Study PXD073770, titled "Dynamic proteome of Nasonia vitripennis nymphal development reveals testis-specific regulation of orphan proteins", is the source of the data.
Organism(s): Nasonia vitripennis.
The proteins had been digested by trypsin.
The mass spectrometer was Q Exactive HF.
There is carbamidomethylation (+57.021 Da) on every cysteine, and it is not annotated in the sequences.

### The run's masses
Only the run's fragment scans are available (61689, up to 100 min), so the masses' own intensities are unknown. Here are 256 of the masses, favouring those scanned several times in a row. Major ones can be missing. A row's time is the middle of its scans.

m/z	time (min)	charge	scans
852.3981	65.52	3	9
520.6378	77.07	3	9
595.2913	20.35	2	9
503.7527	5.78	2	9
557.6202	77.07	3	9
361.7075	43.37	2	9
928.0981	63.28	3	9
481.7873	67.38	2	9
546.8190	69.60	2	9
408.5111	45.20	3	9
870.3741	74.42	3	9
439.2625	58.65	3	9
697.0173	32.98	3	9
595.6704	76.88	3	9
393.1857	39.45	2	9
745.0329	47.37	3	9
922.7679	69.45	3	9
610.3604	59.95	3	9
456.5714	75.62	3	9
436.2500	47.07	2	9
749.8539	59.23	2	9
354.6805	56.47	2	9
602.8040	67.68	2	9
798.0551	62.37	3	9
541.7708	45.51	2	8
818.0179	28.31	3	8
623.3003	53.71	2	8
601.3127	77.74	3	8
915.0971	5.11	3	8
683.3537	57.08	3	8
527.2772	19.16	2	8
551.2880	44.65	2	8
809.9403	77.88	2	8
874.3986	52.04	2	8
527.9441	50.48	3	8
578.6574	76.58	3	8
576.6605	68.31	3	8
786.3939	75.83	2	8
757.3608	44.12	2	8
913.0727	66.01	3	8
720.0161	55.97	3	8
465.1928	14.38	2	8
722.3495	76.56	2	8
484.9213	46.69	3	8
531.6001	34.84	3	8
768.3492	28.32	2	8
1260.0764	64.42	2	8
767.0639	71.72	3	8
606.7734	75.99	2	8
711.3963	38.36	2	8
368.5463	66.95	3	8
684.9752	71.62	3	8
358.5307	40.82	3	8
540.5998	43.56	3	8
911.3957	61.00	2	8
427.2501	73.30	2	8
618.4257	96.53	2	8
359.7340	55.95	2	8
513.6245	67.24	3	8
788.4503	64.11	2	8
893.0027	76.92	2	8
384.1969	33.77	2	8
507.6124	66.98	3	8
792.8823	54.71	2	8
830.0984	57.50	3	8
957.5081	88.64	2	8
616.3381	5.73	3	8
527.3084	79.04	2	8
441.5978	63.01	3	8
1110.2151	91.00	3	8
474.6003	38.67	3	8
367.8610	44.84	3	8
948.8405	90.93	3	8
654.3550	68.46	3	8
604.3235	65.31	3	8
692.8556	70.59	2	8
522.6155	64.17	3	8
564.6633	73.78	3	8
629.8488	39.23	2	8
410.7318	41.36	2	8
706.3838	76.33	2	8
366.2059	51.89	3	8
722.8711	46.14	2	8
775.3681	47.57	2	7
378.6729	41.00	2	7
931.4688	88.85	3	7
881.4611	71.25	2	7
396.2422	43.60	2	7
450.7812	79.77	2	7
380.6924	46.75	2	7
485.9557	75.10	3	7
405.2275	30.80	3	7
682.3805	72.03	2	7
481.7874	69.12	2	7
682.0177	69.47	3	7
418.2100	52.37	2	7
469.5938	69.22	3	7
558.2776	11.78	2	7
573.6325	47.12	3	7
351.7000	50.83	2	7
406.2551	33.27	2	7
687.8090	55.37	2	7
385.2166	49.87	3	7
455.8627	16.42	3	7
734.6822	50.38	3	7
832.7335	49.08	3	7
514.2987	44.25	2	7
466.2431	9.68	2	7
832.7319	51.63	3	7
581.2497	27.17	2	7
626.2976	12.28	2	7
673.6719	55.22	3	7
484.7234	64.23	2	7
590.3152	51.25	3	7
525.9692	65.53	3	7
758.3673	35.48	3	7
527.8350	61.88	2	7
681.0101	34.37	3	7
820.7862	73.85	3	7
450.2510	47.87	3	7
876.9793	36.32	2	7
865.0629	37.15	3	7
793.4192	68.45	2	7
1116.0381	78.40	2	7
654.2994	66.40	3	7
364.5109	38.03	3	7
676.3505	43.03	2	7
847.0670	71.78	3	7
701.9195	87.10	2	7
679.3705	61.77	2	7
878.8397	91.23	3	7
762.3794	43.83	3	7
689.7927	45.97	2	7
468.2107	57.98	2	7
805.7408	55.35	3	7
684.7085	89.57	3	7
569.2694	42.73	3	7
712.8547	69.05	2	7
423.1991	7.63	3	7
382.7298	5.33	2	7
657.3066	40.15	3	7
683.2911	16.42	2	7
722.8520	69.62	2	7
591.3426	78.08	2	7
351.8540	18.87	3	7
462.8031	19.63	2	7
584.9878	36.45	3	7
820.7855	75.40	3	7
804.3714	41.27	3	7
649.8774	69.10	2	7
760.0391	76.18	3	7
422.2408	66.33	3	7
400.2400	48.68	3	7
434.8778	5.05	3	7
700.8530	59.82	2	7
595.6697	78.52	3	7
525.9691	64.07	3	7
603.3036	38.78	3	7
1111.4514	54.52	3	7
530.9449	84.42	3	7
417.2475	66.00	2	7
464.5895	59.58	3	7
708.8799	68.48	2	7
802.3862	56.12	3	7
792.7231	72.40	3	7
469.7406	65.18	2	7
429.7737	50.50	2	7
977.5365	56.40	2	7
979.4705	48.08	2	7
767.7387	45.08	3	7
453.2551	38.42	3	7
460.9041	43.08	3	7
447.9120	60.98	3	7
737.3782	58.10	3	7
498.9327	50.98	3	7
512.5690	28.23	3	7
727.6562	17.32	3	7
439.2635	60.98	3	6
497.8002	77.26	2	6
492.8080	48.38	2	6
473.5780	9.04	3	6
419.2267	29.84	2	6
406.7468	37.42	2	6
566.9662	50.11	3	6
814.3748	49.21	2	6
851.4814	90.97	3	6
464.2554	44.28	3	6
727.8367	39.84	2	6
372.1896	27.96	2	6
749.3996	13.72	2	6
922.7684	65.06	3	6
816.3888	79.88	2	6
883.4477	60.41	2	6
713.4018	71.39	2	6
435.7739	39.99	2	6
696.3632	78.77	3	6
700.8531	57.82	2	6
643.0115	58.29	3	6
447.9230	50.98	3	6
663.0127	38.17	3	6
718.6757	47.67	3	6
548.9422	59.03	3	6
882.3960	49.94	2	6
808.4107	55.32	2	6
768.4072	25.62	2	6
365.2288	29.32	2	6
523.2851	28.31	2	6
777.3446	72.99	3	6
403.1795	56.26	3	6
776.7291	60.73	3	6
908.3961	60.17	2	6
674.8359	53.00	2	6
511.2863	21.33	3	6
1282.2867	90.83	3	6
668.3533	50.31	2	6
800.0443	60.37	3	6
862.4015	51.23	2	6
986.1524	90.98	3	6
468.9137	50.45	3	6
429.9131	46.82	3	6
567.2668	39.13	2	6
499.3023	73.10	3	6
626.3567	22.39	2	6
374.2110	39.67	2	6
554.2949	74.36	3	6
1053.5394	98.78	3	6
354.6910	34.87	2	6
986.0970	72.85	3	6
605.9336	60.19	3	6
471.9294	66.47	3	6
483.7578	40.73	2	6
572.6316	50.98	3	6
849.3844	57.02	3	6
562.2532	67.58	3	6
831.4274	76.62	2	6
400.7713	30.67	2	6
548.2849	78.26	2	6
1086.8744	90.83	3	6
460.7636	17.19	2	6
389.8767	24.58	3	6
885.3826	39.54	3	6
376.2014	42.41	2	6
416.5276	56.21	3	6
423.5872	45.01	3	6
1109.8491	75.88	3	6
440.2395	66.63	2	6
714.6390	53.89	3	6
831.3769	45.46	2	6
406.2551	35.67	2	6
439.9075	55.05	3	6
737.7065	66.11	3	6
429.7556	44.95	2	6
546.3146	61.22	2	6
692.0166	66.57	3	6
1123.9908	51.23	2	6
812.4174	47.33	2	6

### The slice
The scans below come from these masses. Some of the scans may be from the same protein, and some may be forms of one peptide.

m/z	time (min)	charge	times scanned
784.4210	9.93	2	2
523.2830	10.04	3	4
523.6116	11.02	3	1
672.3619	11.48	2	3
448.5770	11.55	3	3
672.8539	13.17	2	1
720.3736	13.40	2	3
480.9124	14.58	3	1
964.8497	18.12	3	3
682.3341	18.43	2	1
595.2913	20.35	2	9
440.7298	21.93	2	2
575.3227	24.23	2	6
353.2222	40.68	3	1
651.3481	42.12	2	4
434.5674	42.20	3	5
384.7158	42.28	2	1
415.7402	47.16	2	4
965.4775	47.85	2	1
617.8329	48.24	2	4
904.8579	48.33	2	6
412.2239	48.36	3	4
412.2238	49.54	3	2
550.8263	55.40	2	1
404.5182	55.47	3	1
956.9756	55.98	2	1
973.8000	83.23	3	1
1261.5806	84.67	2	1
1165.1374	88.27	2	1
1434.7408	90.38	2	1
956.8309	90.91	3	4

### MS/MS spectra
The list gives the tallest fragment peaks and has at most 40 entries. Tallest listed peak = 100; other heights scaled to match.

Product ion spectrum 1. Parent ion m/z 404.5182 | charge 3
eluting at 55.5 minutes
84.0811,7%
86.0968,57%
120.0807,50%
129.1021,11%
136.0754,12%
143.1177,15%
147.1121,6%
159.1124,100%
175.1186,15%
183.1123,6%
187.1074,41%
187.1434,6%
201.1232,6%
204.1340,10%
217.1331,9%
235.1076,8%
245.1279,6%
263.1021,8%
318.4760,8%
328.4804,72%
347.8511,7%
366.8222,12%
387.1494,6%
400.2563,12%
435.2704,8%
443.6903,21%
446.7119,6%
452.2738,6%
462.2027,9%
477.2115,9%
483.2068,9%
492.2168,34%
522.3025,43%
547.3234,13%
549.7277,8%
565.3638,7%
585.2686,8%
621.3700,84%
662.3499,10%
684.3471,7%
Labelled peaks:
175.1186: y1 +R
387.1494: y6^2+
443.6903: y7^2+ +L
492.2168: y8^2+ +P
328.4804: y8^3+
549.7277: y9^2+ +D
366.8222: y9^3+
483.2068: y8-H2O^2+
201.1232: a2
86.0968: Imm-L/I
Top candidate: LDPLEACISR plus a calcium ion in place of two protons (+37.947 Da), site not determined (more likely than not)

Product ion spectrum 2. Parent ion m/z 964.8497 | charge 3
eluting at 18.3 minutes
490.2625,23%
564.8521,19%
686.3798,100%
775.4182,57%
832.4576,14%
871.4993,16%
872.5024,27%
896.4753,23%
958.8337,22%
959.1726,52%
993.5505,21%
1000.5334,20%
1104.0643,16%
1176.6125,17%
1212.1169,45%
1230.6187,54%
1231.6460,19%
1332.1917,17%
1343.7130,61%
Labelled peaks:
490.2625: y4
686.3798: y6 +PV
871.4993: y8 +GK
1000.5334: y9 +E
1230.6187: y11 +ET
1343.7130: y12 +I
1332.1917: y23^2+
993.5505: b9
775.4182: b13^2+
896.4753: b15^2+ +IE
1104.0643: b19^2+
958.8337: p-H2O^3+
959.1726: p-NH3^3+
Top candidate: KTIQATNHVYQHKIETEGKPVTNQK (highly likely)

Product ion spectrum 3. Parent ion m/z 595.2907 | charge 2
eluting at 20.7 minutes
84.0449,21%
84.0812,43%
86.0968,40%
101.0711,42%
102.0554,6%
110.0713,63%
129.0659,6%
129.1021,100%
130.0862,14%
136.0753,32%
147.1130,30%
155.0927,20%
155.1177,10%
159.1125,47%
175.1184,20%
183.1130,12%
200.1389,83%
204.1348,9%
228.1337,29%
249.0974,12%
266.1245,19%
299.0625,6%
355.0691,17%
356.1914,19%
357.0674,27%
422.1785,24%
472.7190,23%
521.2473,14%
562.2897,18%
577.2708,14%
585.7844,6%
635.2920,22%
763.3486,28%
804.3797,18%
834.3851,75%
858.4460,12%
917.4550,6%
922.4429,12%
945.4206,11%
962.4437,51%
Labelled peaks:
175.1184: y1 +R
422.1785: y3 +CS
521.2473: y4 +V
635.2920: y5 +N
763.3486: y6 +Q
834.3851: y7 +A
962.4437: y8 +Q
228.1337: b2 +NL
356.1914: b3 +Q
945.4206: y8-NH3
472.7190: y8-H2O^2+
200.1389: a2
84.0449: Imm-Q-NH3
86.0968: Imm-L/I
101.0711: Imm-Q
Top candidate: NLQAQNVCSR (almost certain)

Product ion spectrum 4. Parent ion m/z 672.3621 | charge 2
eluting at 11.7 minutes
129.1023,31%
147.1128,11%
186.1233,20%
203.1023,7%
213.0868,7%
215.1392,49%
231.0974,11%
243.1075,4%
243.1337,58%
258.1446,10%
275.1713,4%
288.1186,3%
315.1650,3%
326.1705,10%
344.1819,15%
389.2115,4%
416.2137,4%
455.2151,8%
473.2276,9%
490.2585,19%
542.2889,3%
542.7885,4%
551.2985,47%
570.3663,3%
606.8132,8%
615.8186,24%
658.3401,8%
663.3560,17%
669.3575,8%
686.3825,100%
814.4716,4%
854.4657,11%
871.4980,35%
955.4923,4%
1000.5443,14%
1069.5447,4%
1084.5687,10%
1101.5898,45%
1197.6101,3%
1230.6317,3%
Compared with scan 2, the neutral mass is about 1548.82 Da lighter. Recurring here: that scan's y4, y6, y8, y9 and y11.
Labelled peaks:
147.1128: y1 +K
275.1713: y2 +Q
389.2115: y3 +N
490.2585: y4 +T
686.3825: y6 +PV
814.4716: y7 +K
871.4980: y8 +G
1000.5443: y9 +E
1101.5898: y10 +T
551.2985: y10^2+
1230.6317: y11 +E
615.8186: y11^2+
243.1337: b2 +IE
344.1819: b3 +T
473.2276: b4 +E
658.3401: b6 +GK
854.4657: b8 +PV
1069.5447: b10 +TN
1197.6101: b11 +Q
129.1023: y1-H2O
258.1446: y2-NH3
669.3575: y6-NH3
1084.5687: y10-NH3
542.2889: y10-H2O^2+
542.7885: y10-NH3^2+
606.8132: y11-H2O^2+
326.1705: b3-H2O
455.2151: b4-H2O
215.1392: a2
663.3560: p-H2O^2+
186.1233: int(GK)
203.1023: int(ET-CO)
213.0868: int(ET-H2O)
231.0974: int(ET)
243.1075: int(NQ)
288.1186: int(TEG)
315.1650: int(EGK)
416.2137: int(TEGK)
Top candidate: IETEGKPVTNQK (almost certain)

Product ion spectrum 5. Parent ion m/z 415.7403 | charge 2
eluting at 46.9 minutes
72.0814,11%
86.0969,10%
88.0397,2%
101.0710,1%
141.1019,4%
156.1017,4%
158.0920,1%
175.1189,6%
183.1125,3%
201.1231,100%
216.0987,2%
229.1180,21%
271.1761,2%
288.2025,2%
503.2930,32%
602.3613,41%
Labelled peaks:
175.1189: y1 +R
288.2025: y2 +L
503.2930: y4 +SQ
602.3613: y5 +V
229.1180: b2 +DI
158.0920: y1-NH3
271.1761: y2-NH3
88.0397: a1
201.1231: a2
216.0987: int(SQ)
72.0814: Imm-V
86.0969: Imm-L/I
101.0710: Imm-Q
Top candidate: DIVSQLR (almost certain)

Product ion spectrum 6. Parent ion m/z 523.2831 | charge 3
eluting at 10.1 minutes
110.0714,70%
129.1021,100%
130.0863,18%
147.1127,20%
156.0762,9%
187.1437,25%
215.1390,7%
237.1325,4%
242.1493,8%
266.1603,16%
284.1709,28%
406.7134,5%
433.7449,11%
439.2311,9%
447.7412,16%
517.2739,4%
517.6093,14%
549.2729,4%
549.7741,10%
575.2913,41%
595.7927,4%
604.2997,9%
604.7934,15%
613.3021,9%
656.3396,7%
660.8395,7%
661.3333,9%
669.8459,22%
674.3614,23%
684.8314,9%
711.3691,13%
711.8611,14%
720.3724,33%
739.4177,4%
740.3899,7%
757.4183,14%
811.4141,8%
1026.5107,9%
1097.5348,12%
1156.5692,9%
Labelled peaks:
147.1127: y1 +K
284.1709: y2 +H
575.2913: y4 +YQ
674.3614: y5 +V
811.4141: y6 +H
1026.5107: y8 +TN
1097.5348: y9 +A
549.2729: y9^2+
613.3021: y10^2+ +Q
669.8459: y11^2+ +I
720.3724: y12^2+ +T
757.4183: b7
447.7412: b8^2+ +H
711.3691: b12^2+
129.1021: y1-H2O
130.0863: y1-NH3
266.1603: y2-H2O
604.2997: y10-H2O^2+
604.7934: y10-NH3^2+
660.8395: y11-H2O^2+
661.3333: y11-NH3^2+
711.8611: y12-NH3^2+
739.4177: b7-H2O
740.3899: b7-NH3
439.2311: b8-NH3^2+
517.2739: p-H2O^3+
517.6093: p-NH3^3+
187.1437: int(TI-CO)
215.1390: int(TI)
237.1325: int(HV)
242.1493: int(IQ)
110.0714: Imm-H
Top candidate: KTIQATNHVYQHK (almost certain)

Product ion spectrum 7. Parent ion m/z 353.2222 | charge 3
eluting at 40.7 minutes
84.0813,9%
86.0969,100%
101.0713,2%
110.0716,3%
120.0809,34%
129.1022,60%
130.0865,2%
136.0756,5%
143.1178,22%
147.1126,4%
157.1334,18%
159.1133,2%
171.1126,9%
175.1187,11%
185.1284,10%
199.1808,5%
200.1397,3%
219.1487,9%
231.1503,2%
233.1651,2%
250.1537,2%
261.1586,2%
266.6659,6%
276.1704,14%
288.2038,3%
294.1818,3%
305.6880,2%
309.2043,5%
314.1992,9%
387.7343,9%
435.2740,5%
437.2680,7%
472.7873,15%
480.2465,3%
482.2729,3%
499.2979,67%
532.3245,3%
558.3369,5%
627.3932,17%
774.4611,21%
Labelled peaks:
175.1187: y1 +R
288.2038: y2 +L
499.2979: y4 +PN
250.1537: y4^2+
627.3932: y5 +K
314.1992: y5^2+
774.4611: y6 +F
387.7343: y6^2+
437.2680: y7^2+ +V
472.7873: y8^2+ +A
185.1284: b2 +IA
482.2729: y4-NH3
305.6880: y5-NH3^2+
157.1334: a2
143.1178: int(AV-CO)
171.1126: int(AV)
276.1704: int(FK)
84.0813: Imm-K-NH3
86.0969: Imm-L/I
120.0809: Imm-F
Top candidate: IAVFKPNLR (almost certain)

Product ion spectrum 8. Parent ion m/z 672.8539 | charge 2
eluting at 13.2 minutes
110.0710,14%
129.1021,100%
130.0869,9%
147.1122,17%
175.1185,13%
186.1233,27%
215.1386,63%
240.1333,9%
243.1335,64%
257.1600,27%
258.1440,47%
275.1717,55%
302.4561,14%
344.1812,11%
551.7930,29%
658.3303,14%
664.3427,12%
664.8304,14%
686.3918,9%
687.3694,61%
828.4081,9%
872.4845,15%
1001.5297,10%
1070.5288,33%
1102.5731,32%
Relative to scan 4, this peptide measures about 0.98 Da heavier. The peaks in common include scan 4's b2, b3, b6, y1 and y2. Shifted by that mass: that scan's b10 to 1070.5288, y6 to 687.3694, y8 to 872.4845, y9 to 1001.5297, y10 to 1102.5731.
Labelled peaks:
147.1122: y1 +K
275.1717: y2 +Q
687.3694: y6
872.4845: y8 +GK
1001.5297: y9 +E
1102.5731: y10 +T
551.7930: y10^2+
243.1335: b2 +IE
344.1812: b3 +T
658.3303: b6 +EGK
1070.5288: b10
129.1021: y1-H2O
130.0869: y1-NH3
257.1600: y2-H2O
258.1440: y2-NH3
215.1386: a2
664.3427: p-NH3^2+
186.1233: int(GK)
Top candidate: IETEGKPVTN[Deamidated]QK (almost certain)

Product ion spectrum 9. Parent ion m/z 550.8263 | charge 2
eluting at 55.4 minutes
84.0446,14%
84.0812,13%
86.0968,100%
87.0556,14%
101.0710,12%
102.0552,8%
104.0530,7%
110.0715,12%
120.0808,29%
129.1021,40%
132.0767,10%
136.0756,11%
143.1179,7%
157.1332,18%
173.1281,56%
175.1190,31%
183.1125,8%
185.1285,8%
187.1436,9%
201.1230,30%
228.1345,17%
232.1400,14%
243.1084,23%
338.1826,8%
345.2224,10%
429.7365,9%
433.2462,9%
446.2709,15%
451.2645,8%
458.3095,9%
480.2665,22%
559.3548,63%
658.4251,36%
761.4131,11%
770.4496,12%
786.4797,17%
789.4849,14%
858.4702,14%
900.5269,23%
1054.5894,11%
Labelled peaks:
175.1190: y1 +R
232.1400: y2 +G
345.2224: y3 +L
458.3095: y4 +L
559.3548: y5 +T
658.4251: y6 +V
786.4797: y7 +Q
900.5269: y8 +N
201.1230: b2 +SL
183.1125: b2-H2O
173.1281: a2
243.1084: int(NQ)
84.0446: Imm-Q-NH3
86.0968: Imm-L/I
87.0556: Imm-N
101.0710: Imm-Q
Top candidate: SLNQVTLLGR (almost certain)
Likely interfering peptide: LNLEKPVPSDIAISR (3+), giving b2 228.1345, y4 446.2709, y7 761.4131, y8 858.4702, y10 1054.5894

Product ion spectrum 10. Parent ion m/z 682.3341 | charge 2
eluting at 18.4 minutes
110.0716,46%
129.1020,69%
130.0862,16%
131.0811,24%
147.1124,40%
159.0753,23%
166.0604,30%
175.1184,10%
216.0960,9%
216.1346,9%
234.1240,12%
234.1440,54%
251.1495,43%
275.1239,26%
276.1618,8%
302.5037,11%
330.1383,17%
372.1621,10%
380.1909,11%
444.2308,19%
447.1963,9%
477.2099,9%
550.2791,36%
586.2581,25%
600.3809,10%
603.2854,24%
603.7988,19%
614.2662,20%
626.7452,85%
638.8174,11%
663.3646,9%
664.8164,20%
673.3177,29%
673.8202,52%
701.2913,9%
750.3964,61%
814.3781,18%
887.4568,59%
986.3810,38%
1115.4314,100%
Labelled peaks:
147.1124: y1 +K
234.1440: y2 +S
550.2791: y5 +STQ
663.3646: y6 +I
750.3964: y7 +S
887.4568: y8 +H
444.2308: y8^2+
638.8174: y12^2+
159.0753: b2 +SA
216.0960: b3 +G
330.1383: b4 +N
477.2099: b5 +F
614.2662: b6 +H
701.2913: b7 +S
814.3781: b8 +I
129.1020: y1-H2O
130.0862: y1-NH3
216.1346: y2-H2O
131.0811: a2
673.3177: p-H2O^2+
673.8202: p-NH3^2+
372.1621: int(FHS)
110.0716: Imm-H
Top candidate: SAGNFHSISTQSK (almost certain)

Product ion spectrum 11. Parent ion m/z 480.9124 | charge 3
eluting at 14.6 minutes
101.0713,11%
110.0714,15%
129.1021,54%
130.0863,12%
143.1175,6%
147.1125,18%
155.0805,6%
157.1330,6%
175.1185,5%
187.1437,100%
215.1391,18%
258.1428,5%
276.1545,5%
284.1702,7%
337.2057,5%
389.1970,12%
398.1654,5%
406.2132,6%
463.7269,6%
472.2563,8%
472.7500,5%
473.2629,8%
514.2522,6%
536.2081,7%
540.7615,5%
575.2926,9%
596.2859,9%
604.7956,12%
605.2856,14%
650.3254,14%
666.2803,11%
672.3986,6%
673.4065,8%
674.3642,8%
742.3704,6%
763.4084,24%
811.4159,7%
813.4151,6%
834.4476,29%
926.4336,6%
Compared with scan 6, this peptide measures about 127.11 Da lighter. Recurring here: scan 6's y1, y2, y4, y5 and y6.
Labelled peaks:
147.1125: y1 +K
284.1702: y2 +H
575.2926: y4 +YQ
674.3642: y5 +V
811.4159: y6 +H
406.2132: y6^2+
926.4336: y7 +N[Deamidated]
463.7269: y7^2+
514.2522: y8^2+ +T
215.1391: b2 +TI
129.1021: y1-H2O
130.0863: y1-NH3
540.7615: y9-H2O^2+
604.7956: y10-H2O^2+
605.2856: y10-NH3^2+
187.1437: a2
101.0713: Imm-Q
110.0714: Imm-H
Top candidate: TIQATN[Deamidated]HVYQHK (almost certain)

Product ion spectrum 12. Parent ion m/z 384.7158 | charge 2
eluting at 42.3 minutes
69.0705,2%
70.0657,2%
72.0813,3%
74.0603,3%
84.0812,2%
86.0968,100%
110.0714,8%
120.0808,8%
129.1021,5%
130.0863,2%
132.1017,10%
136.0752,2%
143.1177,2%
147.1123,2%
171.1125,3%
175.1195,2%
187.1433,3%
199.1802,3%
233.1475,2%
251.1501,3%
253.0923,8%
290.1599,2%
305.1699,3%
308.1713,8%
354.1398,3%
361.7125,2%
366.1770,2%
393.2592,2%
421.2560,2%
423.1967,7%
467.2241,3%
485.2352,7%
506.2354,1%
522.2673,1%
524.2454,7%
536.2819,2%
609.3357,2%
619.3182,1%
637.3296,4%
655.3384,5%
Labelled peaks:
132.1017: y1 +I
233.1475: y2 +T
485.2352: y4 +HD
655.3384: y6 +GI
171.1125: b2 +LG
421.2560: b4 +IH
536.2819: b5 +D
637.3296: b6 +T
467.2241: y4-H2O
619.3182: b6-H2O
143.1177: a2
393.2592: a4
609.3357: a6
251.1501: int(IH)
253.0923: int(HD)
308.1713: int(GIH)
354.1398: int(HDT)
366.1770: int(IHD)
423.1967: int(GIHD)
74.0603: Imm-T
86.0968: Imm-L/I
110.0714: Imm-H
Top candidate: LGIHDTI (almost certain)

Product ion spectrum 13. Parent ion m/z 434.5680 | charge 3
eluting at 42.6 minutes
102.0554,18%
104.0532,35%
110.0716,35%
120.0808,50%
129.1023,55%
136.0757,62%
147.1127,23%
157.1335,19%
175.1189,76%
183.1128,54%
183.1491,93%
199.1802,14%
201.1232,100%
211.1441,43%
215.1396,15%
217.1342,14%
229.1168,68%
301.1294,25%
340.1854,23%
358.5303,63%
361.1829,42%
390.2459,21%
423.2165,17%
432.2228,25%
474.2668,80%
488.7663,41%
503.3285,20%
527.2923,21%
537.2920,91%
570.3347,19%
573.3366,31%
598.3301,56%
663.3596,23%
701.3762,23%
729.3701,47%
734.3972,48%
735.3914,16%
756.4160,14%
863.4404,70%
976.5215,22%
Labelled peaks:
147.1127: y1 +K
390.2459: y3 +SR
503.3285: y4 +I
663.3596: y5 +C
734.3972: y6 +A
863.4404: y7 +E
432.2228: y7^2+
976.5215: y8 +L
488.7663: y8^2+
537.2920: y9^2+ +P
358.5303: y9^3+
229.1168: b2 +LD
129.1023: y1-H2O
423.2165: y7-H2O^2+
201.1232: a2
340.1854: int(PLE)
102.0554: Imm-E
Top candidate: LDPLEACISRK (almost certain)

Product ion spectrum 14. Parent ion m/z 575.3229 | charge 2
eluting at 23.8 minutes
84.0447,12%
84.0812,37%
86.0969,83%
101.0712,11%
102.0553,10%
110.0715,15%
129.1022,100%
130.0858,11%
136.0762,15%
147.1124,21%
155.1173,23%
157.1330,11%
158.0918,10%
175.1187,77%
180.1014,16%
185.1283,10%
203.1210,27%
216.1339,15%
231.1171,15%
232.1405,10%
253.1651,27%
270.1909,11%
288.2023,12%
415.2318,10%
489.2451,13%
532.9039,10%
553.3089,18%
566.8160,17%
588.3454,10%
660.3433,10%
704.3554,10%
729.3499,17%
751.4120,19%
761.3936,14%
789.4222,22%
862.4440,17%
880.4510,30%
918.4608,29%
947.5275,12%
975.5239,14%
Labelled peaks:
175.1187: y1 +R
288.2023: y2 +L
588.3454: y5 +AQT
751.4120: y6 +Y
880.4510: y7 +E
270.1909: b2 +LR
761.3936: b6
862.4440: b7 +T
975.5239: b8 +L
158.0918: y1-NH3
253.1651: b2-NH3
947.5275: a8
84.0447: Imm-E-H2O
86.0969: Imm-L/I
101.0712: Imm-Q
102.0553: Imm-E
136.0762: Imm-Y
Top candidate: LREYAQTLR (almost certain)

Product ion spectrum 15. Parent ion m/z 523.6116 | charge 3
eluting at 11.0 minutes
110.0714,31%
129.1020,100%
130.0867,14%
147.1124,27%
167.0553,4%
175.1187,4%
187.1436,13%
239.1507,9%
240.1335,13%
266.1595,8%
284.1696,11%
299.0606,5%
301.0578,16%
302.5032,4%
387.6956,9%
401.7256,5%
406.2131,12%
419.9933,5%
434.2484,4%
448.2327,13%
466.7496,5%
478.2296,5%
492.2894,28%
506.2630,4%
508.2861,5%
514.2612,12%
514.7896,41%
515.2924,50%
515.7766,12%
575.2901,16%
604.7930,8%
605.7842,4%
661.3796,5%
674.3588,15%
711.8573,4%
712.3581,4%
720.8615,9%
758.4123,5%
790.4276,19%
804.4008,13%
Compared with scan 6, the neutral mass is about 0.99 Da heavier. Shared peaks include that scan's y1, y2, y4 and y5. Shifted by that mass, divided by the ion's charge: scan 6's b8^2+ to 448.2327, b12^2+ to 711.8573, y12^2+ to 720.8615.
Labelled peaks:
147.1124: y1 +K
284.1696: y2 +H
575.2901: y4 +YQ
674.3588: y5 +V
406.2131: y6^2+ +H
720.8615: y12^2+
448.2327: b8^2+
711.8573: b12^2+
129.1020: y1-H2O
130.0867: y1-NH3
266.1595: y2-H2O
604.7930: y10-H2O^2+
110.0714: Imm-H
712.3581: b12^2+ iso1
Top candidate: KTIQATN[Deamidated]HVYQHK (about even) or KTIQ[Deamidated]ATNHVYQHK (less likely)

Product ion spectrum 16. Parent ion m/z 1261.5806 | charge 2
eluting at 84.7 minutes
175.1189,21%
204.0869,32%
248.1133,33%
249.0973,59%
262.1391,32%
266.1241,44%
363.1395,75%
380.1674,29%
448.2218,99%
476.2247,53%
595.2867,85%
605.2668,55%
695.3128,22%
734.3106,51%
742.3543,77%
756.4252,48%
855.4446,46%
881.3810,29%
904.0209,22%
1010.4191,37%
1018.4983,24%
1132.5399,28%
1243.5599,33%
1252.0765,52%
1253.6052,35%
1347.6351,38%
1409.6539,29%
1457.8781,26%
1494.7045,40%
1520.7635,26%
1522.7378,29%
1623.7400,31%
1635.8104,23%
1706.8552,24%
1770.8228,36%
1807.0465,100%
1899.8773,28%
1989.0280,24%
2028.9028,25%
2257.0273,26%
Labelled peaks:
262.1391: y2 +DK
448.2218: y3 +W
595.2867: y4 +F
742.3543: y5 +F
855.4446: y6 +L
1018.4983: y7 +Y
1132.5399: y8 +N
1347.6351: y10 +SQ
1494.7045: y11 +F
1623.7400: y12 +E
1770.8228: y13 +F
1899.8773: y14 +E
2028.9028: y15 +E
266.1241: b2 +QH
380.1674: b3 +N
695.3128: b11^2+
248.1133: b2-H2O
249.0973: b2-NH3
363.1395: b3-NH3
476.2247: b4-NH3
605.2668: b5-NH3
734.3106: b6-NH3
881.3810: b7-NH3
1010.4191: b8-NH3
1252.0765: p-H2O^2+
Top candidate: QHNLEEFEFSQNYLFFWDK via the M+1 peak (almost certain)

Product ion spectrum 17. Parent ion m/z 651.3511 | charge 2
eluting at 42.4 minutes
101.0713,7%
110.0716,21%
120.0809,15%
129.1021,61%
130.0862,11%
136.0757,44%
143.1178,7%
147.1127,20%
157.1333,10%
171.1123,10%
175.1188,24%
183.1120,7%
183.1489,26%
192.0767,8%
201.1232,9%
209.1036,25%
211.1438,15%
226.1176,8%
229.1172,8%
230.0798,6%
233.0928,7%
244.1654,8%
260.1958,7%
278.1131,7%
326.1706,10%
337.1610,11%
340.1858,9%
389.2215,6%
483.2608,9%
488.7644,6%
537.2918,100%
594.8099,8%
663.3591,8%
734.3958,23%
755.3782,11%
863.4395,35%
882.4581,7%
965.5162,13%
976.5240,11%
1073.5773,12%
The same neutral mass as scan 13, in a different charge state and at about the same time. Recurring here: that scan's b2, y1, y5, y6, y7, y8, y8^2+ and y9^2+.
Labelled peaks:
147.1127: y1 +K
663.3591: y5
734.3958: y6 +A
863.4395: y7 +E
976.5240: y8 +L
488.7644: y8^2+
1073.5773: y9 +P
537.2918: y9^2+
594.8099: y10^2+ +D
229.1172: b2 +LD
326.1706: b3 +P
129.1021: y1-H2O
130.0862: y1-NH3
201.1232: a2
183.1489: int(PL-CO)
211.1438: int(PL)
340.1858: int(PLE)
Top candidate: LDPLEACISRK (almost certain)

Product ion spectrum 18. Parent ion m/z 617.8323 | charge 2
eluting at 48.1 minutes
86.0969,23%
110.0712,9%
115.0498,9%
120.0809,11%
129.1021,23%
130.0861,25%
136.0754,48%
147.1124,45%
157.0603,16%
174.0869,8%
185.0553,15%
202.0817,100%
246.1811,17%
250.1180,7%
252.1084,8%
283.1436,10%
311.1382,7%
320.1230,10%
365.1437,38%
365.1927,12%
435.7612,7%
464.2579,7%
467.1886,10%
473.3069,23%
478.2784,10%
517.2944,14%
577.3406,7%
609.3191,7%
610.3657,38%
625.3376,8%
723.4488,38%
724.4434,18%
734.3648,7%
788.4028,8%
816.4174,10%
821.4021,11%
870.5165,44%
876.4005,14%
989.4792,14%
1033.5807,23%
Labelled peaks:
147.1124: y1 +K
246.1811: y2 +V
473.3069: y4 +NI
610.3657: y5 +H
723.4488: y6 +L
870.5165: y7 +F
435.7612: y7^2+
1033.5807: y8 +Y
517.2944: y8^2+
202.0817: b2 +SN
365.1437: b3 +Y
876.4005: b7
989.4792: b8 +I
129.1021: y1-H2O
130.0861: y1-NH3
185.0553: b2-NH3
174.0869: a2
609.3191: p-NH3^2+
252.1084: int(HN)
283.1436: int(YF-CO)
311.1382: int(YF)
365.1927: int(LHN)
464.2579: int(HNIV)
478.2784: int(LHNI)
86.0969: Imm-L/I
110.0712: Imm-H
120.0809: Imm-F
136.0754: Imm-Y
Top candidate: SNYFLHNIVK (almost certain)

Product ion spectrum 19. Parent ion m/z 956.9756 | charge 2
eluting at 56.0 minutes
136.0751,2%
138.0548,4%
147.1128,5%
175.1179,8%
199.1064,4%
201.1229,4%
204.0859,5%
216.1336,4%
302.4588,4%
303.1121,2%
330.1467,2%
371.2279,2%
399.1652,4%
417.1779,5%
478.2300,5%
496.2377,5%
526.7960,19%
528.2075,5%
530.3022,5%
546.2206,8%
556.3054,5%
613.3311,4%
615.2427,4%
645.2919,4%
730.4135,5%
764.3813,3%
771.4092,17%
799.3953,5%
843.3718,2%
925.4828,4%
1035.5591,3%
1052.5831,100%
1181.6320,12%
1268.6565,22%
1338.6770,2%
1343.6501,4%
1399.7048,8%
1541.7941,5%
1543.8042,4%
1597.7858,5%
Labelled peaks:
175.1179: y1 +R
530.3022: y4 +NLQ
730.4135: y6 +SL
1052.5831: y9 +PPQ
526.7960: y9^2+
1181.6320: y10 +E
1268.6565: y11 +S
1399.7048: y12 +M
1597.7858: y14 +PT
799.3953: y14^2+
645.2919: b6
1035.5591: y9-NH3
496.2377: b5-H2O
843.3718: b8-H2O
201.1229: a2
199.1064: int(PT)
330.1467: int(PTM)
417.1779: int(SPTM)
546.2206: int(PTMSE)
Top candidate: EVSPTMSEPPQSLNLQR (almost certain)

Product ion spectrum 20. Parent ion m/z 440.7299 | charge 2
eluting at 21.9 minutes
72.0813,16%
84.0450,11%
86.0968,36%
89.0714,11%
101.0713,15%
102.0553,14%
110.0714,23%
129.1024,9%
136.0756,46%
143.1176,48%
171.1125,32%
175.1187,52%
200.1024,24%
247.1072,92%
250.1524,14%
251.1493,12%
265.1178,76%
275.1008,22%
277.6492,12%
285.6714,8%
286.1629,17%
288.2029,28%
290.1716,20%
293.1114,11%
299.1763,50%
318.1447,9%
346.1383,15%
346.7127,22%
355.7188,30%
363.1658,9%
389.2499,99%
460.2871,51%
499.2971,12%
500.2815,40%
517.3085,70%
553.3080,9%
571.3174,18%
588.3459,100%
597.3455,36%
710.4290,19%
Against scan 14, this peptide measures about 269.19 Da lighter. Shared peaks include scan 14's y1, y2 and y5.
Labelled peaks:
175.1187: y1 +R
288.2029: y2 +L
389.2499: y3 +T
517.3085: y4 +Q
588.3459: y5 +A
293.1114: b2 +EY
499.2971: y4-H2O
500.2815: y4-NH3
250.1524: y4-H2O^2+
571.3174: y5-NH3
285.6714: y5-H2O^2+
286.1629: y5-NH3^2+
275.1008: b2-H2O
346.1383: b3-H2O
102.0553: a1
265.1178: a2
200.1024: int(AQ)
363.1658: int(YAQ)
84.0450: Imm-E-H2O
86.0968: Imm-L/I
101.0713: Imm-Q
136.0756: Imm-Y
Top candidate: EYAQTLR (almost certain)

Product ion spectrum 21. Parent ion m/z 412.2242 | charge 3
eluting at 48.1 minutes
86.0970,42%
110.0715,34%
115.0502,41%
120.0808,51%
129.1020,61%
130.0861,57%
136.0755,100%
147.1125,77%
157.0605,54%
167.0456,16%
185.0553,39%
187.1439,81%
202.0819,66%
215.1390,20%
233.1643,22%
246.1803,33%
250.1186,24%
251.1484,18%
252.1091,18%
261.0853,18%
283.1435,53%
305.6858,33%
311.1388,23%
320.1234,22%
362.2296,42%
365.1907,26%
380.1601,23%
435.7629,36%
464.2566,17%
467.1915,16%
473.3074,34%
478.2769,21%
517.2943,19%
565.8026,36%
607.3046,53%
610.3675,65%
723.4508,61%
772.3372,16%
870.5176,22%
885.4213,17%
The same neutral mass as scan 18, at another charge and at about the same time. Shared peaks include scan 18's y1, y2, y4, y5, y6, y7, y7^2+ and y8^2+.
Labelled peaks:
147.1125: y1 +K
246.1803: y2 +V
473.3074: y4 +NI
610.3675: y5 +H
305.6858: y5^2+
723.4508: y6 +L
362.2296: y6^2+
870.5176: y7 +F
435.7629: y7^2+
517.2943: y8^2+ +Y
202.0819: b2 +SN
129.1020: y1-H2O
130.0861: y1-NH3
565.8026: y9-NH3^2+
185.0553: b2-NH3
251.1484: int(LH)
252.1091: int(HN)
283.1435: int(YF-CO)
311.1388: int(YF)
365.1907: int(LHN)
478.2769: int(LHNI)
86.0970: Imm-L/I
110.0715: Imm-H
120.0808: Imm-F
136.0755: Imm-Y
Top candidate: SNYFLHNIVK (almost certain)

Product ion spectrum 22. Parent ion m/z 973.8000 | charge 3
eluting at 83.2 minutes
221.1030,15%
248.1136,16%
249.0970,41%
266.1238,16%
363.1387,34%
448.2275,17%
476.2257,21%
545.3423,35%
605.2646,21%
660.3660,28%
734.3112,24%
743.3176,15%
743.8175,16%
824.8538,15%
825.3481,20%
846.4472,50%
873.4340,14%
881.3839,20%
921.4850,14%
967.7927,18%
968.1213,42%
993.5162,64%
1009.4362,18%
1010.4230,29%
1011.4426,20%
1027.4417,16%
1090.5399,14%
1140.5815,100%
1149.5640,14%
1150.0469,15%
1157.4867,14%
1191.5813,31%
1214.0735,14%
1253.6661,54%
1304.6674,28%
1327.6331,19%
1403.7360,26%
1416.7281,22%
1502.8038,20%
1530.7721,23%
Labelled peaks:
545.3423: y4
660.3660: y5 +D
846.4472: y6 +W
993.5162: y7 +F
1140.5815: y8 +F
1253.6661: y9 +L
1416.7281: y10 +Y
1530.7721: y11 +N
873.4340: y13^2+ +SQ
1214.0735: y18^2+
1327.6331: y20^2+ +NL
266.1238: b2 +QH
1027.4417: b8
248.1136: b2-H2O
249.0970: b2-NH3
363.1387: b3-NH3
476.2257: b4-NH3
605.2646: b5-NH3
734.3112: b6-NH3
881.3839: b7-NH3
1009.4362: b8-H2O
1010.4230: b8-NH3
1157.4867: b9-NH3
743.3176: b12-H2O^2+
743.8175: b12-NH3^2+
824.8538: b13-H2O^2+
825.3481: b13-NH3^2+
967.7927: p-H2O^3+
968.1213: p-NH3^3+
Top candidate: QHNLEEFEFSQNYLFFWDKIER (almost certain)

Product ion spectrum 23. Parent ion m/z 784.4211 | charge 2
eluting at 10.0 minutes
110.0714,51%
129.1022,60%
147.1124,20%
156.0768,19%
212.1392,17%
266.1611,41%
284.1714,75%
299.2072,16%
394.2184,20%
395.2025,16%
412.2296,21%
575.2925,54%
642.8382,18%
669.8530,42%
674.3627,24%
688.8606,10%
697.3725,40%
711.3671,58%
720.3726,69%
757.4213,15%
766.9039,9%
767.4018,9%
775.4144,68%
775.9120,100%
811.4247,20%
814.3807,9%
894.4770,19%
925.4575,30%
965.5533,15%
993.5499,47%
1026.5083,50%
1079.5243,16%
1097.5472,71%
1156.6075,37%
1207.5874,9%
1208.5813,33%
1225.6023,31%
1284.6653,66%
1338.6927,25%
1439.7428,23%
The same neutral mass as scan 6, in a different charge state and at about the same time. Recurring here: that scan's y2, y4, y5, y6, y8, y9, y11^2+ and y12^2+.
Labelled peaks:
147.1124: y1 +K
284.1714: y2 +H
412.2296: y3 +Q
575.2925: y4 +Y
674.3627: y5 +V
811.4247: y6 +H
925.4575: y7 +N
1026.5083: y8 +T
1097.5472: y9 +A
1225.6023: y10 +Q
1338.6927: y11 +I
669.8530: y11^2+
1439.7428: y12 +T
720.3726: y12^2+
757.4213: b7
894.4770: b8 +H
993.5499: b9 +V
1156.6075: b10 +Y
1284.6653: b11 +Q
642.8382: b11^2+
711.3671: b12^2+ +H
129.1022: y1-H2O
266.1611: y2-H2O
394.2184: y3-H2O
395.2025: y3-NH3
1079.5243: y9-H2O
1207.5874: y10-H2O
1208.5813: y10-NH3
212.1392: b2-H2O
965.5533: a9
775.4144: p-H2O^2+
775.9120: p-NH3^2+
110.0714: Imm-H
Top candidate: KTIQATNHVYQHK (almost certain)

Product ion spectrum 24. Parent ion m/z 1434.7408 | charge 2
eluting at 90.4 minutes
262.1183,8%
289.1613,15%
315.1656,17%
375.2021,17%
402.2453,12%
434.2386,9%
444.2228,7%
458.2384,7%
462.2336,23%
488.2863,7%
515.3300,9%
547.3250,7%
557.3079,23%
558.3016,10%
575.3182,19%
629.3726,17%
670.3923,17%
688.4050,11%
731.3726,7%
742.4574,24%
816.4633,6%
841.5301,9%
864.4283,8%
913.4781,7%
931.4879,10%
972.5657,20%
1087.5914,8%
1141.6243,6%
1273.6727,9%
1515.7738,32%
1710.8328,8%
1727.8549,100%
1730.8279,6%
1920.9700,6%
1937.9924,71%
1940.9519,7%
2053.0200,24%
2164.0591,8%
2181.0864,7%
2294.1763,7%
Labelled peaks:
289.1613: y2 +NR
402.2453: y3 +I
515.3300: y4 +L
629.3726: y5 +N
742.4574: y6 +L
841.5301: y7 +V
972.5657: y8 +M
1087.5914: y9 +D
1273.6727: y10 +W
1515.7738: y13 +GGQ
1727.8549: y15 +PD
864.4283: y15^2+
1937.9924: y17 +PI
2053.0200: y18 +D
2181.0864: y19 +Q
2294.1763: y20 +L
315.1656: b3 +TVN
462.2336: b4 +F
575.3182: b5 +L
688.4050: b6 +L
816.4633: b7 +Q
931.4879: b8 +D
1141.6243: b10 +PI
1710.8328: y15-NH3
1920.9700: y17-NH3
2164.0591: y19-NH3
444.2228: b4-H2O
557.3079: b5-H2O
670.3923: b6-H2O
913.4781: b8-H2O
434.2386: a4
547.3250: a5
262.1183: int(NF)
375.2021: int(NFL)
488.2863: int(NFLL)
Top candidate: TVNFLLQDPIPDGGQWDMVLNLINR (almost certain)

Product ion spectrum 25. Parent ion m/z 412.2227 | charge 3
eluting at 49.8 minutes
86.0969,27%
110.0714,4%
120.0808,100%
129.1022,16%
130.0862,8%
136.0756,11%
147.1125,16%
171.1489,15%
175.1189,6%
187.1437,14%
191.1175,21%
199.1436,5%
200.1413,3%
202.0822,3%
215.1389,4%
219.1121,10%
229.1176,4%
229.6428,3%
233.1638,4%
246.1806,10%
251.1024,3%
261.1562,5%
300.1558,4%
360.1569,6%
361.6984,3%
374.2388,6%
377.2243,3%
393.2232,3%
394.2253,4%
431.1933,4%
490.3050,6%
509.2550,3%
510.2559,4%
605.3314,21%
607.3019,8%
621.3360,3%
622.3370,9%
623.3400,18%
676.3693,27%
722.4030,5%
The same neutral mass as scan 18, at another charge, but 2 min later. Shared peaks include that scan's b2, y1 and y2.
Labelled peaks:
147.1125: y1 +K
246.1806: y2 +V
202.0822: b2 +SN
129.1022: y1-H2O
130.0862: y1-NH3
86.0969: Imm-L/I
110.0714: Imm-H
120.0808: Imm-F
136.0756: Imm-Y
Top candidate: SNYFLHNIVK (highly likely)
Likely interfering peptide: FADLMVK (2+), giving b2 219.1121, y3 377.2243, y4 490.3050, y5 605.3314, y6 676.3693

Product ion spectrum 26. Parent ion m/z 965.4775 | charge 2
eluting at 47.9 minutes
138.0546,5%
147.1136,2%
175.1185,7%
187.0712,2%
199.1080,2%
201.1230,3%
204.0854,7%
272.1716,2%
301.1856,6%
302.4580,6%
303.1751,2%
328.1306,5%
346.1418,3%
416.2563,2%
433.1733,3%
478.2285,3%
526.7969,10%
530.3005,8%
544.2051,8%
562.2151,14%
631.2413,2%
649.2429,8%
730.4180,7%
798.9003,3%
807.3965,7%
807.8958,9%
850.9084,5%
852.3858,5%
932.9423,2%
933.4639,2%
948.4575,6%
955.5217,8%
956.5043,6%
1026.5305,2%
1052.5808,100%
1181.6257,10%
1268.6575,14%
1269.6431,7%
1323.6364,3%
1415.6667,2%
Labelled peaks:
175.1185: y1 +R
303.1751: y2 +Q
416.2563: y3 +L
530.3005: y4 +N
730.4180: y6 +SL
955.5217: y8 +PQ
1052.5808: y9 +P
526.7969: y9^2+
1181.6257: y10 +E
1268.6575: y11 +S
1415.6667: y12 +M[Oxidation]
807.3965: y14^2+ +PT
850.9084: y15^2+ +S
798.9003: y14-NH3^2+
201.1230: a2
199.1080: int(PT)
328.1306: int(PTM[Oxidation]-H2O)
346.1418: int(PTM[Oxidation])
433.1733: int(SPTM[Oxidation])
562.2151: int(PTM[Oxidation]SE)
807.8958: y14^2+ iso1
Top candidate: EVSPTM[Oxidation]SEPPQSLNLQR via the M+1 peak (almost certain)

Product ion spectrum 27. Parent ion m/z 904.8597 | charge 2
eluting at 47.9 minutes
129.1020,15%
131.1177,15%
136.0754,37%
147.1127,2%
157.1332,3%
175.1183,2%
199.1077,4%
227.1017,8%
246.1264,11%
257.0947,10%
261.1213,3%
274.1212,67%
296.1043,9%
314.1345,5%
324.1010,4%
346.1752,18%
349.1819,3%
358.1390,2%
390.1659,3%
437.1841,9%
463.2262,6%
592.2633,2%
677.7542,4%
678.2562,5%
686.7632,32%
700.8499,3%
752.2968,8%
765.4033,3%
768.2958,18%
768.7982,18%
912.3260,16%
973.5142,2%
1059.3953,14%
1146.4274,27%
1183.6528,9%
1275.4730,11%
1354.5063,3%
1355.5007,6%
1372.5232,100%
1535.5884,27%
Labelled peaks:
175.1183: y1 +R
349.1819: y3 +SS
463.2262: y4 +N
592.2633: y5 +E
752.2968: y6 +C
912.3260: y7 +C
1059.3953: y8 +F
1146.4274: y9 +S
1275.4730: y10 +E
1372.5232: y11 +P
686.7632: y11^2+
1535.5884: y12 +Y
768.2958: y12^2+
274.1212: b2 +IC
437.1841: b3 +Y
1354.5063: y11-H2O
1355.5007: y11-NH3
677.7542: y11-H2O^2+
678.2562: y11-NH3^2+
246.1264: a2
199.1077: int(PE-CO)
227.1017: int(PE)
261.1213: int(YP)
296.1043: int(CY-CO)
314.1345: int(PES)
324.1010: int(CY)
390.1659: int(YPE)
136.0754: Imm-Y
768.7982: y12^2+ iso1
Top candidate: ICYPESFCCENSSR (almost certain)

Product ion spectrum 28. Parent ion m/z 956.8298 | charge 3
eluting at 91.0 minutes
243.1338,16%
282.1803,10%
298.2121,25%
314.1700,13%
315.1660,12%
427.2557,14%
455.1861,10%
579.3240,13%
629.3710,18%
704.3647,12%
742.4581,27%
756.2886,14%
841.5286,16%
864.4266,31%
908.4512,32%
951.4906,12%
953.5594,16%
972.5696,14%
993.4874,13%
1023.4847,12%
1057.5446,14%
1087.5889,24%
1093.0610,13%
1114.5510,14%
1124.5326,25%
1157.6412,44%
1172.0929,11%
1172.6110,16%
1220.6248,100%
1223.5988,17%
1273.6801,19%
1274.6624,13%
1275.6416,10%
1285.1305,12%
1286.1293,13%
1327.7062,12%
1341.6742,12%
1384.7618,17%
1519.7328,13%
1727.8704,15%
The same neutral mass as scan 24, in a different charge state. Recurring here: scan 24's y5, y6, y7, y8, y9, y10, y15 and y15^2+.
Labelled peaks:
629.3710: y5
742.4581: y6 +L
841.5286: y7 +V
972.5696: y8 +M
1087.5889: y9 +D
1273.6801: y10 +W
1727.8704: y15
864.4266: y15^2+
315.1660: b3 +TVN
455.1861: int(PDGGQ)
Top candidate: TVNFLLQDPIPDGGQWDMVLNLINR (highly likely)

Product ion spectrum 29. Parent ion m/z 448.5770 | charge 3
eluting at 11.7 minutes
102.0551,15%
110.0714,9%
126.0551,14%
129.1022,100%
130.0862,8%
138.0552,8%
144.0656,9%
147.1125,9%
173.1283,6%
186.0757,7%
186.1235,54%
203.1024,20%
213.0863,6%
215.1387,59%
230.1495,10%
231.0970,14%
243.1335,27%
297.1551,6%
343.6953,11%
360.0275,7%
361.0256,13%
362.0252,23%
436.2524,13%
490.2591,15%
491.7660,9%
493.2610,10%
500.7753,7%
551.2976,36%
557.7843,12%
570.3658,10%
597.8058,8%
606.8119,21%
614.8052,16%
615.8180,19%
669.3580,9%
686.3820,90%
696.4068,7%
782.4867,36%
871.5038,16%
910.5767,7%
The same neutral mass as scan 4, in a different charge state and at about the same time. Shared peaks include scan 4's b2, y1, y4, y6, y8, y10^2+ and y11^2+.
Labelled peaks:
147.1125: y1 +K
490.2591: y4 +TNQ
686.3820: y6 +PV
343.6953: y6^2+
871.5038: y8 +GK
436.2524: y8^2+
500.7753: y9^2+ +E
551.2976: y10^2+ +T
615.8180: y11^2+ +E
243.1335: b2 +IE
129.1022: y1-H2O
130.0862: y1-NH3
669.3580: y6-NH3
491.7660: y9-H2O^2+
606.8119: y11-H2O^2+
215.1387: a2
186.1235: int(GK)
203.1024: int(ET-CO)
213.0863: int(ET-H2O)
231.0970: int(ET)
102.0551: Imm-E
Top candidate: IETEGKPVTNQK (almost certain)

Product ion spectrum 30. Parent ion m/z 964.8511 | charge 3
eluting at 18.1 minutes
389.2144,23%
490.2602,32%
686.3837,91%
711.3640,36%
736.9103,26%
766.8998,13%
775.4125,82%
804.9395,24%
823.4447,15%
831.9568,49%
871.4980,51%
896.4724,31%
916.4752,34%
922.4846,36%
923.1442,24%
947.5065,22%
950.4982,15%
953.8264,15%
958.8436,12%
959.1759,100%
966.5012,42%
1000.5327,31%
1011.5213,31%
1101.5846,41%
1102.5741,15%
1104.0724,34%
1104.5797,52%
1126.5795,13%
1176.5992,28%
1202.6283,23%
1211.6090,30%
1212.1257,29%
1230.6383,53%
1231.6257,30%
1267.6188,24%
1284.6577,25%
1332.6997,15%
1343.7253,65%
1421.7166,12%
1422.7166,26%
Same precursor as scan 2 and at about the same time. Recurring here: that scan's b15^2+, b19^2+, y4, y6, y8, y9, y11 and y12.
Labelled peaks:
389.2144: y3 +NQK
490.2602: y4 +T
686.3837: y6 +PV
871.4980: y8 +GK
1000.5327: y9 +E
1101.5846: y10 +T
1230.6383: y11 +E
1343.7253: y12 +I
804.9395: y14^2+ +HK
950.4982: y16^2+ +YQ
1211.6090: y21^2+
1284.6577: b11
1421.7166: b12 +H
711.3640: b12^2+
775.4125: b13^2+ +K
831.9568: b14^2+ +I
896.4724: b15^2+ +E
1011.5213: b17^2+ +TE
1104.0724: b19^2+ +GK
1202.6283: y21-H2O^2+
1267.6188: b11-NH3
766.8998: b13-NH3^2+
823.4447: b14-NH3^2+
958.8436: p-H2O^3+
959.1759: p-NH3^3+
1104.5797: b19^2+ iso1
Top candidate: KTIQATNHVYQHKIETEGKPVTNQK (almost certain)

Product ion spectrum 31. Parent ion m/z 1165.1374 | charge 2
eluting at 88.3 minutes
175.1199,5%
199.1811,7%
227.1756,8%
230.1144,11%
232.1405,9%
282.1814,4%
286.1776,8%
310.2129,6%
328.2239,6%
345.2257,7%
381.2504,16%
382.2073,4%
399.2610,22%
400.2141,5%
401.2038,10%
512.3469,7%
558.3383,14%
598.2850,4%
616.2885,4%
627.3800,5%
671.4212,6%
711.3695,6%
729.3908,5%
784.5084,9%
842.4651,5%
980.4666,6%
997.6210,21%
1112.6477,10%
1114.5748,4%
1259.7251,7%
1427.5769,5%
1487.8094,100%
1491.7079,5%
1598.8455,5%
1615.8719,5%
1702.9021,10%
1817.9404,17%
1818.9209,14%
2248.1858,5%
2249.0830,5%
Labelled peaks:
175.1199: y1 +R
232.1405: y2 +G
345.2257: y3 +L
558.3383: y5 +NV
671.4212: y6 +I
784.5084: y7 +L
997.6210: y10 +GGV
1112.6477: y11 +D
1259.7251: y12 +F
1487.8094: y14 +PM
1615.8719: y15 +Q
1702.9021: y16 +S
1817.9404: y17 +D
227.1756: b2 +II
328.2239: b3 +T
399.2610: b4 +A
512.3469: b5 +I
627.3800: b6 +D
842.4651: b8 +SQ
1598.8455: y15-NH3
310.2129: b3-H2O
381.2504: b4-H2O
199.1811: a2
286.1776: int(ITA)
401.2038: int(TAID)
Top candidate: IITAIDSQPMFDGGVLINVLGR (almost certain)

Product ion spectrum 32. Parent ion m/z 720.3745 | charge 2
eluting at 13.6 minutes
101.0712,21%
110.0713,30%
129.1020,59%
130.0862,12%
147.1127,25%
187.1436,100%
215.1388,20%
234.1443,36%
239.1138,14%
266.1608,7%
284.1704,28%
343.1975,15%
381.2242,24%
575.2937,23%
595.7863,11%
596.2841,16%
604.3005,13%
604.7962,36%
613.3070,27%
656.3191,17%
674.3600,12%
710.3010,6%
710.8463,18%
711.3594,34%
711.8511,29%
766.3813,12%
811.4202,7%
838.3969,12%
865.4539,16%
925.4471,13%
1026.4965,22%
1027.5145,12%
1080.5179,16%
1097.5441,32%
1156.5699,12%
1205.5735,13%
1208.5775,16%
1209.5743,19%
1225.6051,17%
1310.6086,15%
Relative to scan 11, the neutral mass is about 0.98 Da lighter. Shared peaks include that scan's b2, y1, y2, y4, y5 and y6.
Labelled peaks:
147.1127: y1 +K
284.1704: y2 +H
575.2937: y4 +YQ
674.3600: y5 +V
811.4202: y6 +H
1097.5441: y9 +ATN
1225.6051: y10 +Q
613.3070: y10^2+
215.1388: b2 +TI
343.1975: b3 +Q
766.3813: b7
865.4539: b8 +V
1156.5699: b10 +YQ
129.1020: y1-H2O
130.0862: y1-NH3
266.1608: y2-H2O
1080.5179: y9-NH3
1208.5775: y10-NH3
604.3005: y10-H2O^2+
604.7962: y10-NH3^2+
187.1436: a2
711.3594: p-H2O^2+
711.8511: p-NH3^2+
101.0712: Imm-Q
110.0713: Imm-H
1209.5743: y10-NH3 iso1
Top candidate: TIQATNHVYQHK (almost certain)

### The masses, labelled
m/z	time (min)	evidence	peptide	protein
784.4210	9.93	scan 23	KTIQATNHVYQHK	Bleomycin hydrolase (A0A7M7G134)
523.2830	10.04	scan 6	KTIQATNHVYQHK	Bleomycin hydrolase (A0A7M7G134)
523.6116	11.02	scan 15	KTIQATN[Deamidated]HVYQHK (site uncertain)	Bleomycin hydrolase (A0A7M7G134)
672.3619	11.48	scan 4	IETEGKPVTNQK	Bleomycin hydrolase (A0A7M7G134)
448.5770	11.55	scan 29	IETEGKPVTNQK	Bleomycin hydrolase (A0A7M7G134)
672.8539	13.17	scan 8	IETEGKPVTN[Deamidated]QK	Bleomycin hydrolase (A0A7M7G134)
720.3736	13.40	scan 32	TIQATNHVYQHK	Bleomycin hydrolase (A0A7M7G134)
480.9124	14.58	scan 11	TIQATN[Deamidated]HVYQHK	Bleomycin hydrolase (A0A7M7G134)
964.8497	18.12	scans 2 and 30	KTIQATNHVYQHKIETEGKPVTNQK	Bleomycin hydrolase (A0A7M7G134)
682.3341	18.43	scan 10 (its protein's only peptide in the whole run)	SAGNFHSISTQSK	Uncharacterized protein (A0A7M7TBY4) (rests on one peptide)
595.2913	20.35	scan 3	NLQAQNVCSR	Bleomycin hydrolase (A0A7M7G134)
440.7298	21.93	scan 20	EYAQTLR	Bleomycin hydrolase (A0A7M7G134)
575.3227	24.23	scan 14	LREYAQTLR	Bleomycin hydrolase (A0A7M7G134)
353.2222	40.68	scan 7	IAVFKPNLR	Single-stranded DNA-binding protein, mitochondrial (A0A7M7GHE6)
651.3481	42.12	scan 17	LDPLEACISRK	Bleomycin hydrolase (A0A7M7G134)
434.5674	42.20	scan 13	LDPLEACISRK	Bleomycin hydrolase (A0A7M7G134)
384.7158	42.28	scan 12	LGIHDTI	NTF2-related export protein (A0A7M7LJ06)
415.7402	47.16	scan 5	DIVSQLR	Bleomycin hydrolase (A0A7M7G134)
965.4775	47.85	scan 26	EVSPTM[Oxidation]SEPPQSLNLQR via the M+1 peak	LSM12 anticodon-binding domain-containing protein (A0A7M7G878)
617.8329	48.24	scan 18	SNYFLHNIVK	Bleomycin hydrolase (A0A7M7G134)
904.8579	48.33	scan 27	ICYPESFCCENSSR	Bleomycin hydrolase (A0A7M7G134)
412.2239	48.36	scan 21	SNYFLHNIVK	Bleomycin hydrolase (A0A7M7G134)
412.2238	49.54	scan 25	SNYFLHNIVK	Bleomycin hydrolase (A0A7M7G134)
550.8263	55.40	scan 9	SLNQVTLLGR	Single-stranded DNA-binding protein, mitochondrial (A0A7M7GHE6)
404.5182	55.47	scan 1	LDPLEACISR with a calcium ion in place of two protons (+37.947 Da) (unlocalised) (uncertain)	Bleomycin hydrolase (A0A7M7G134), if the peptide is right
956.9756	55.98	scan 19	EVSPTMSEPPQSLNLQR	LSM12 anticodon-binding domain-containing protein (A0A7M7G878)
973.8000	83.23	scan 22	QHNLEEFEFSQNYLFFWDKIER	Bleomycin hydrolase (A0A7M7G134)
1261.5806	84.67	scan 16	QHNLEEFEFSQNYLFFWDK via the M+1 peak	Bleomycin hydrolase (A0A7M7G134)
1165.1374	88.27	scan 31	IITAIDSQPMFDGGVLINVLGR	NTF2-related export protein (A0A7M7LJ06)
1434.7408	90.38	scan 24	TVNFLLQDPIPDGGQWDMVLNLINR	Bleomycin hydrolase (A0A7M7G134)
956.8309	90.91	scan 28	TVNFLLQDPIPDGGQWDMVLNLINR	Bleomycin hydrolase (A0A7M7G134)

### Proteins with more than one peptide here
- Scans 2, 3, 4, 5, 6, 8, 11, 13, 14, 15, 16, 17, 18, 20, 21, 22, 23, 24, 25, 27, 28, 29, 30 and 32: 14 peptides of Bleomycin hydrolase (100117484, A0A7M7G134). These scans cover residues 11-17, 26-70, 91-122, 134-158, 165-178 and 187-195 of its 456 residues. Scan 1 may belong here too.
- Scans 7 and 9: 2 peptides of Single-stranded DNA-binding protein, mitochondrial (100117646, A0A7M7GHE6). These scans cover residues 36-45 and 87-95 of its 141 residues.
- Scans 12 and 31: 2 peptides of NTF2-related export protein (100114665, A0A7M7LJ06). These scans cover residues 70-91 and 124-130 of its 130 residues.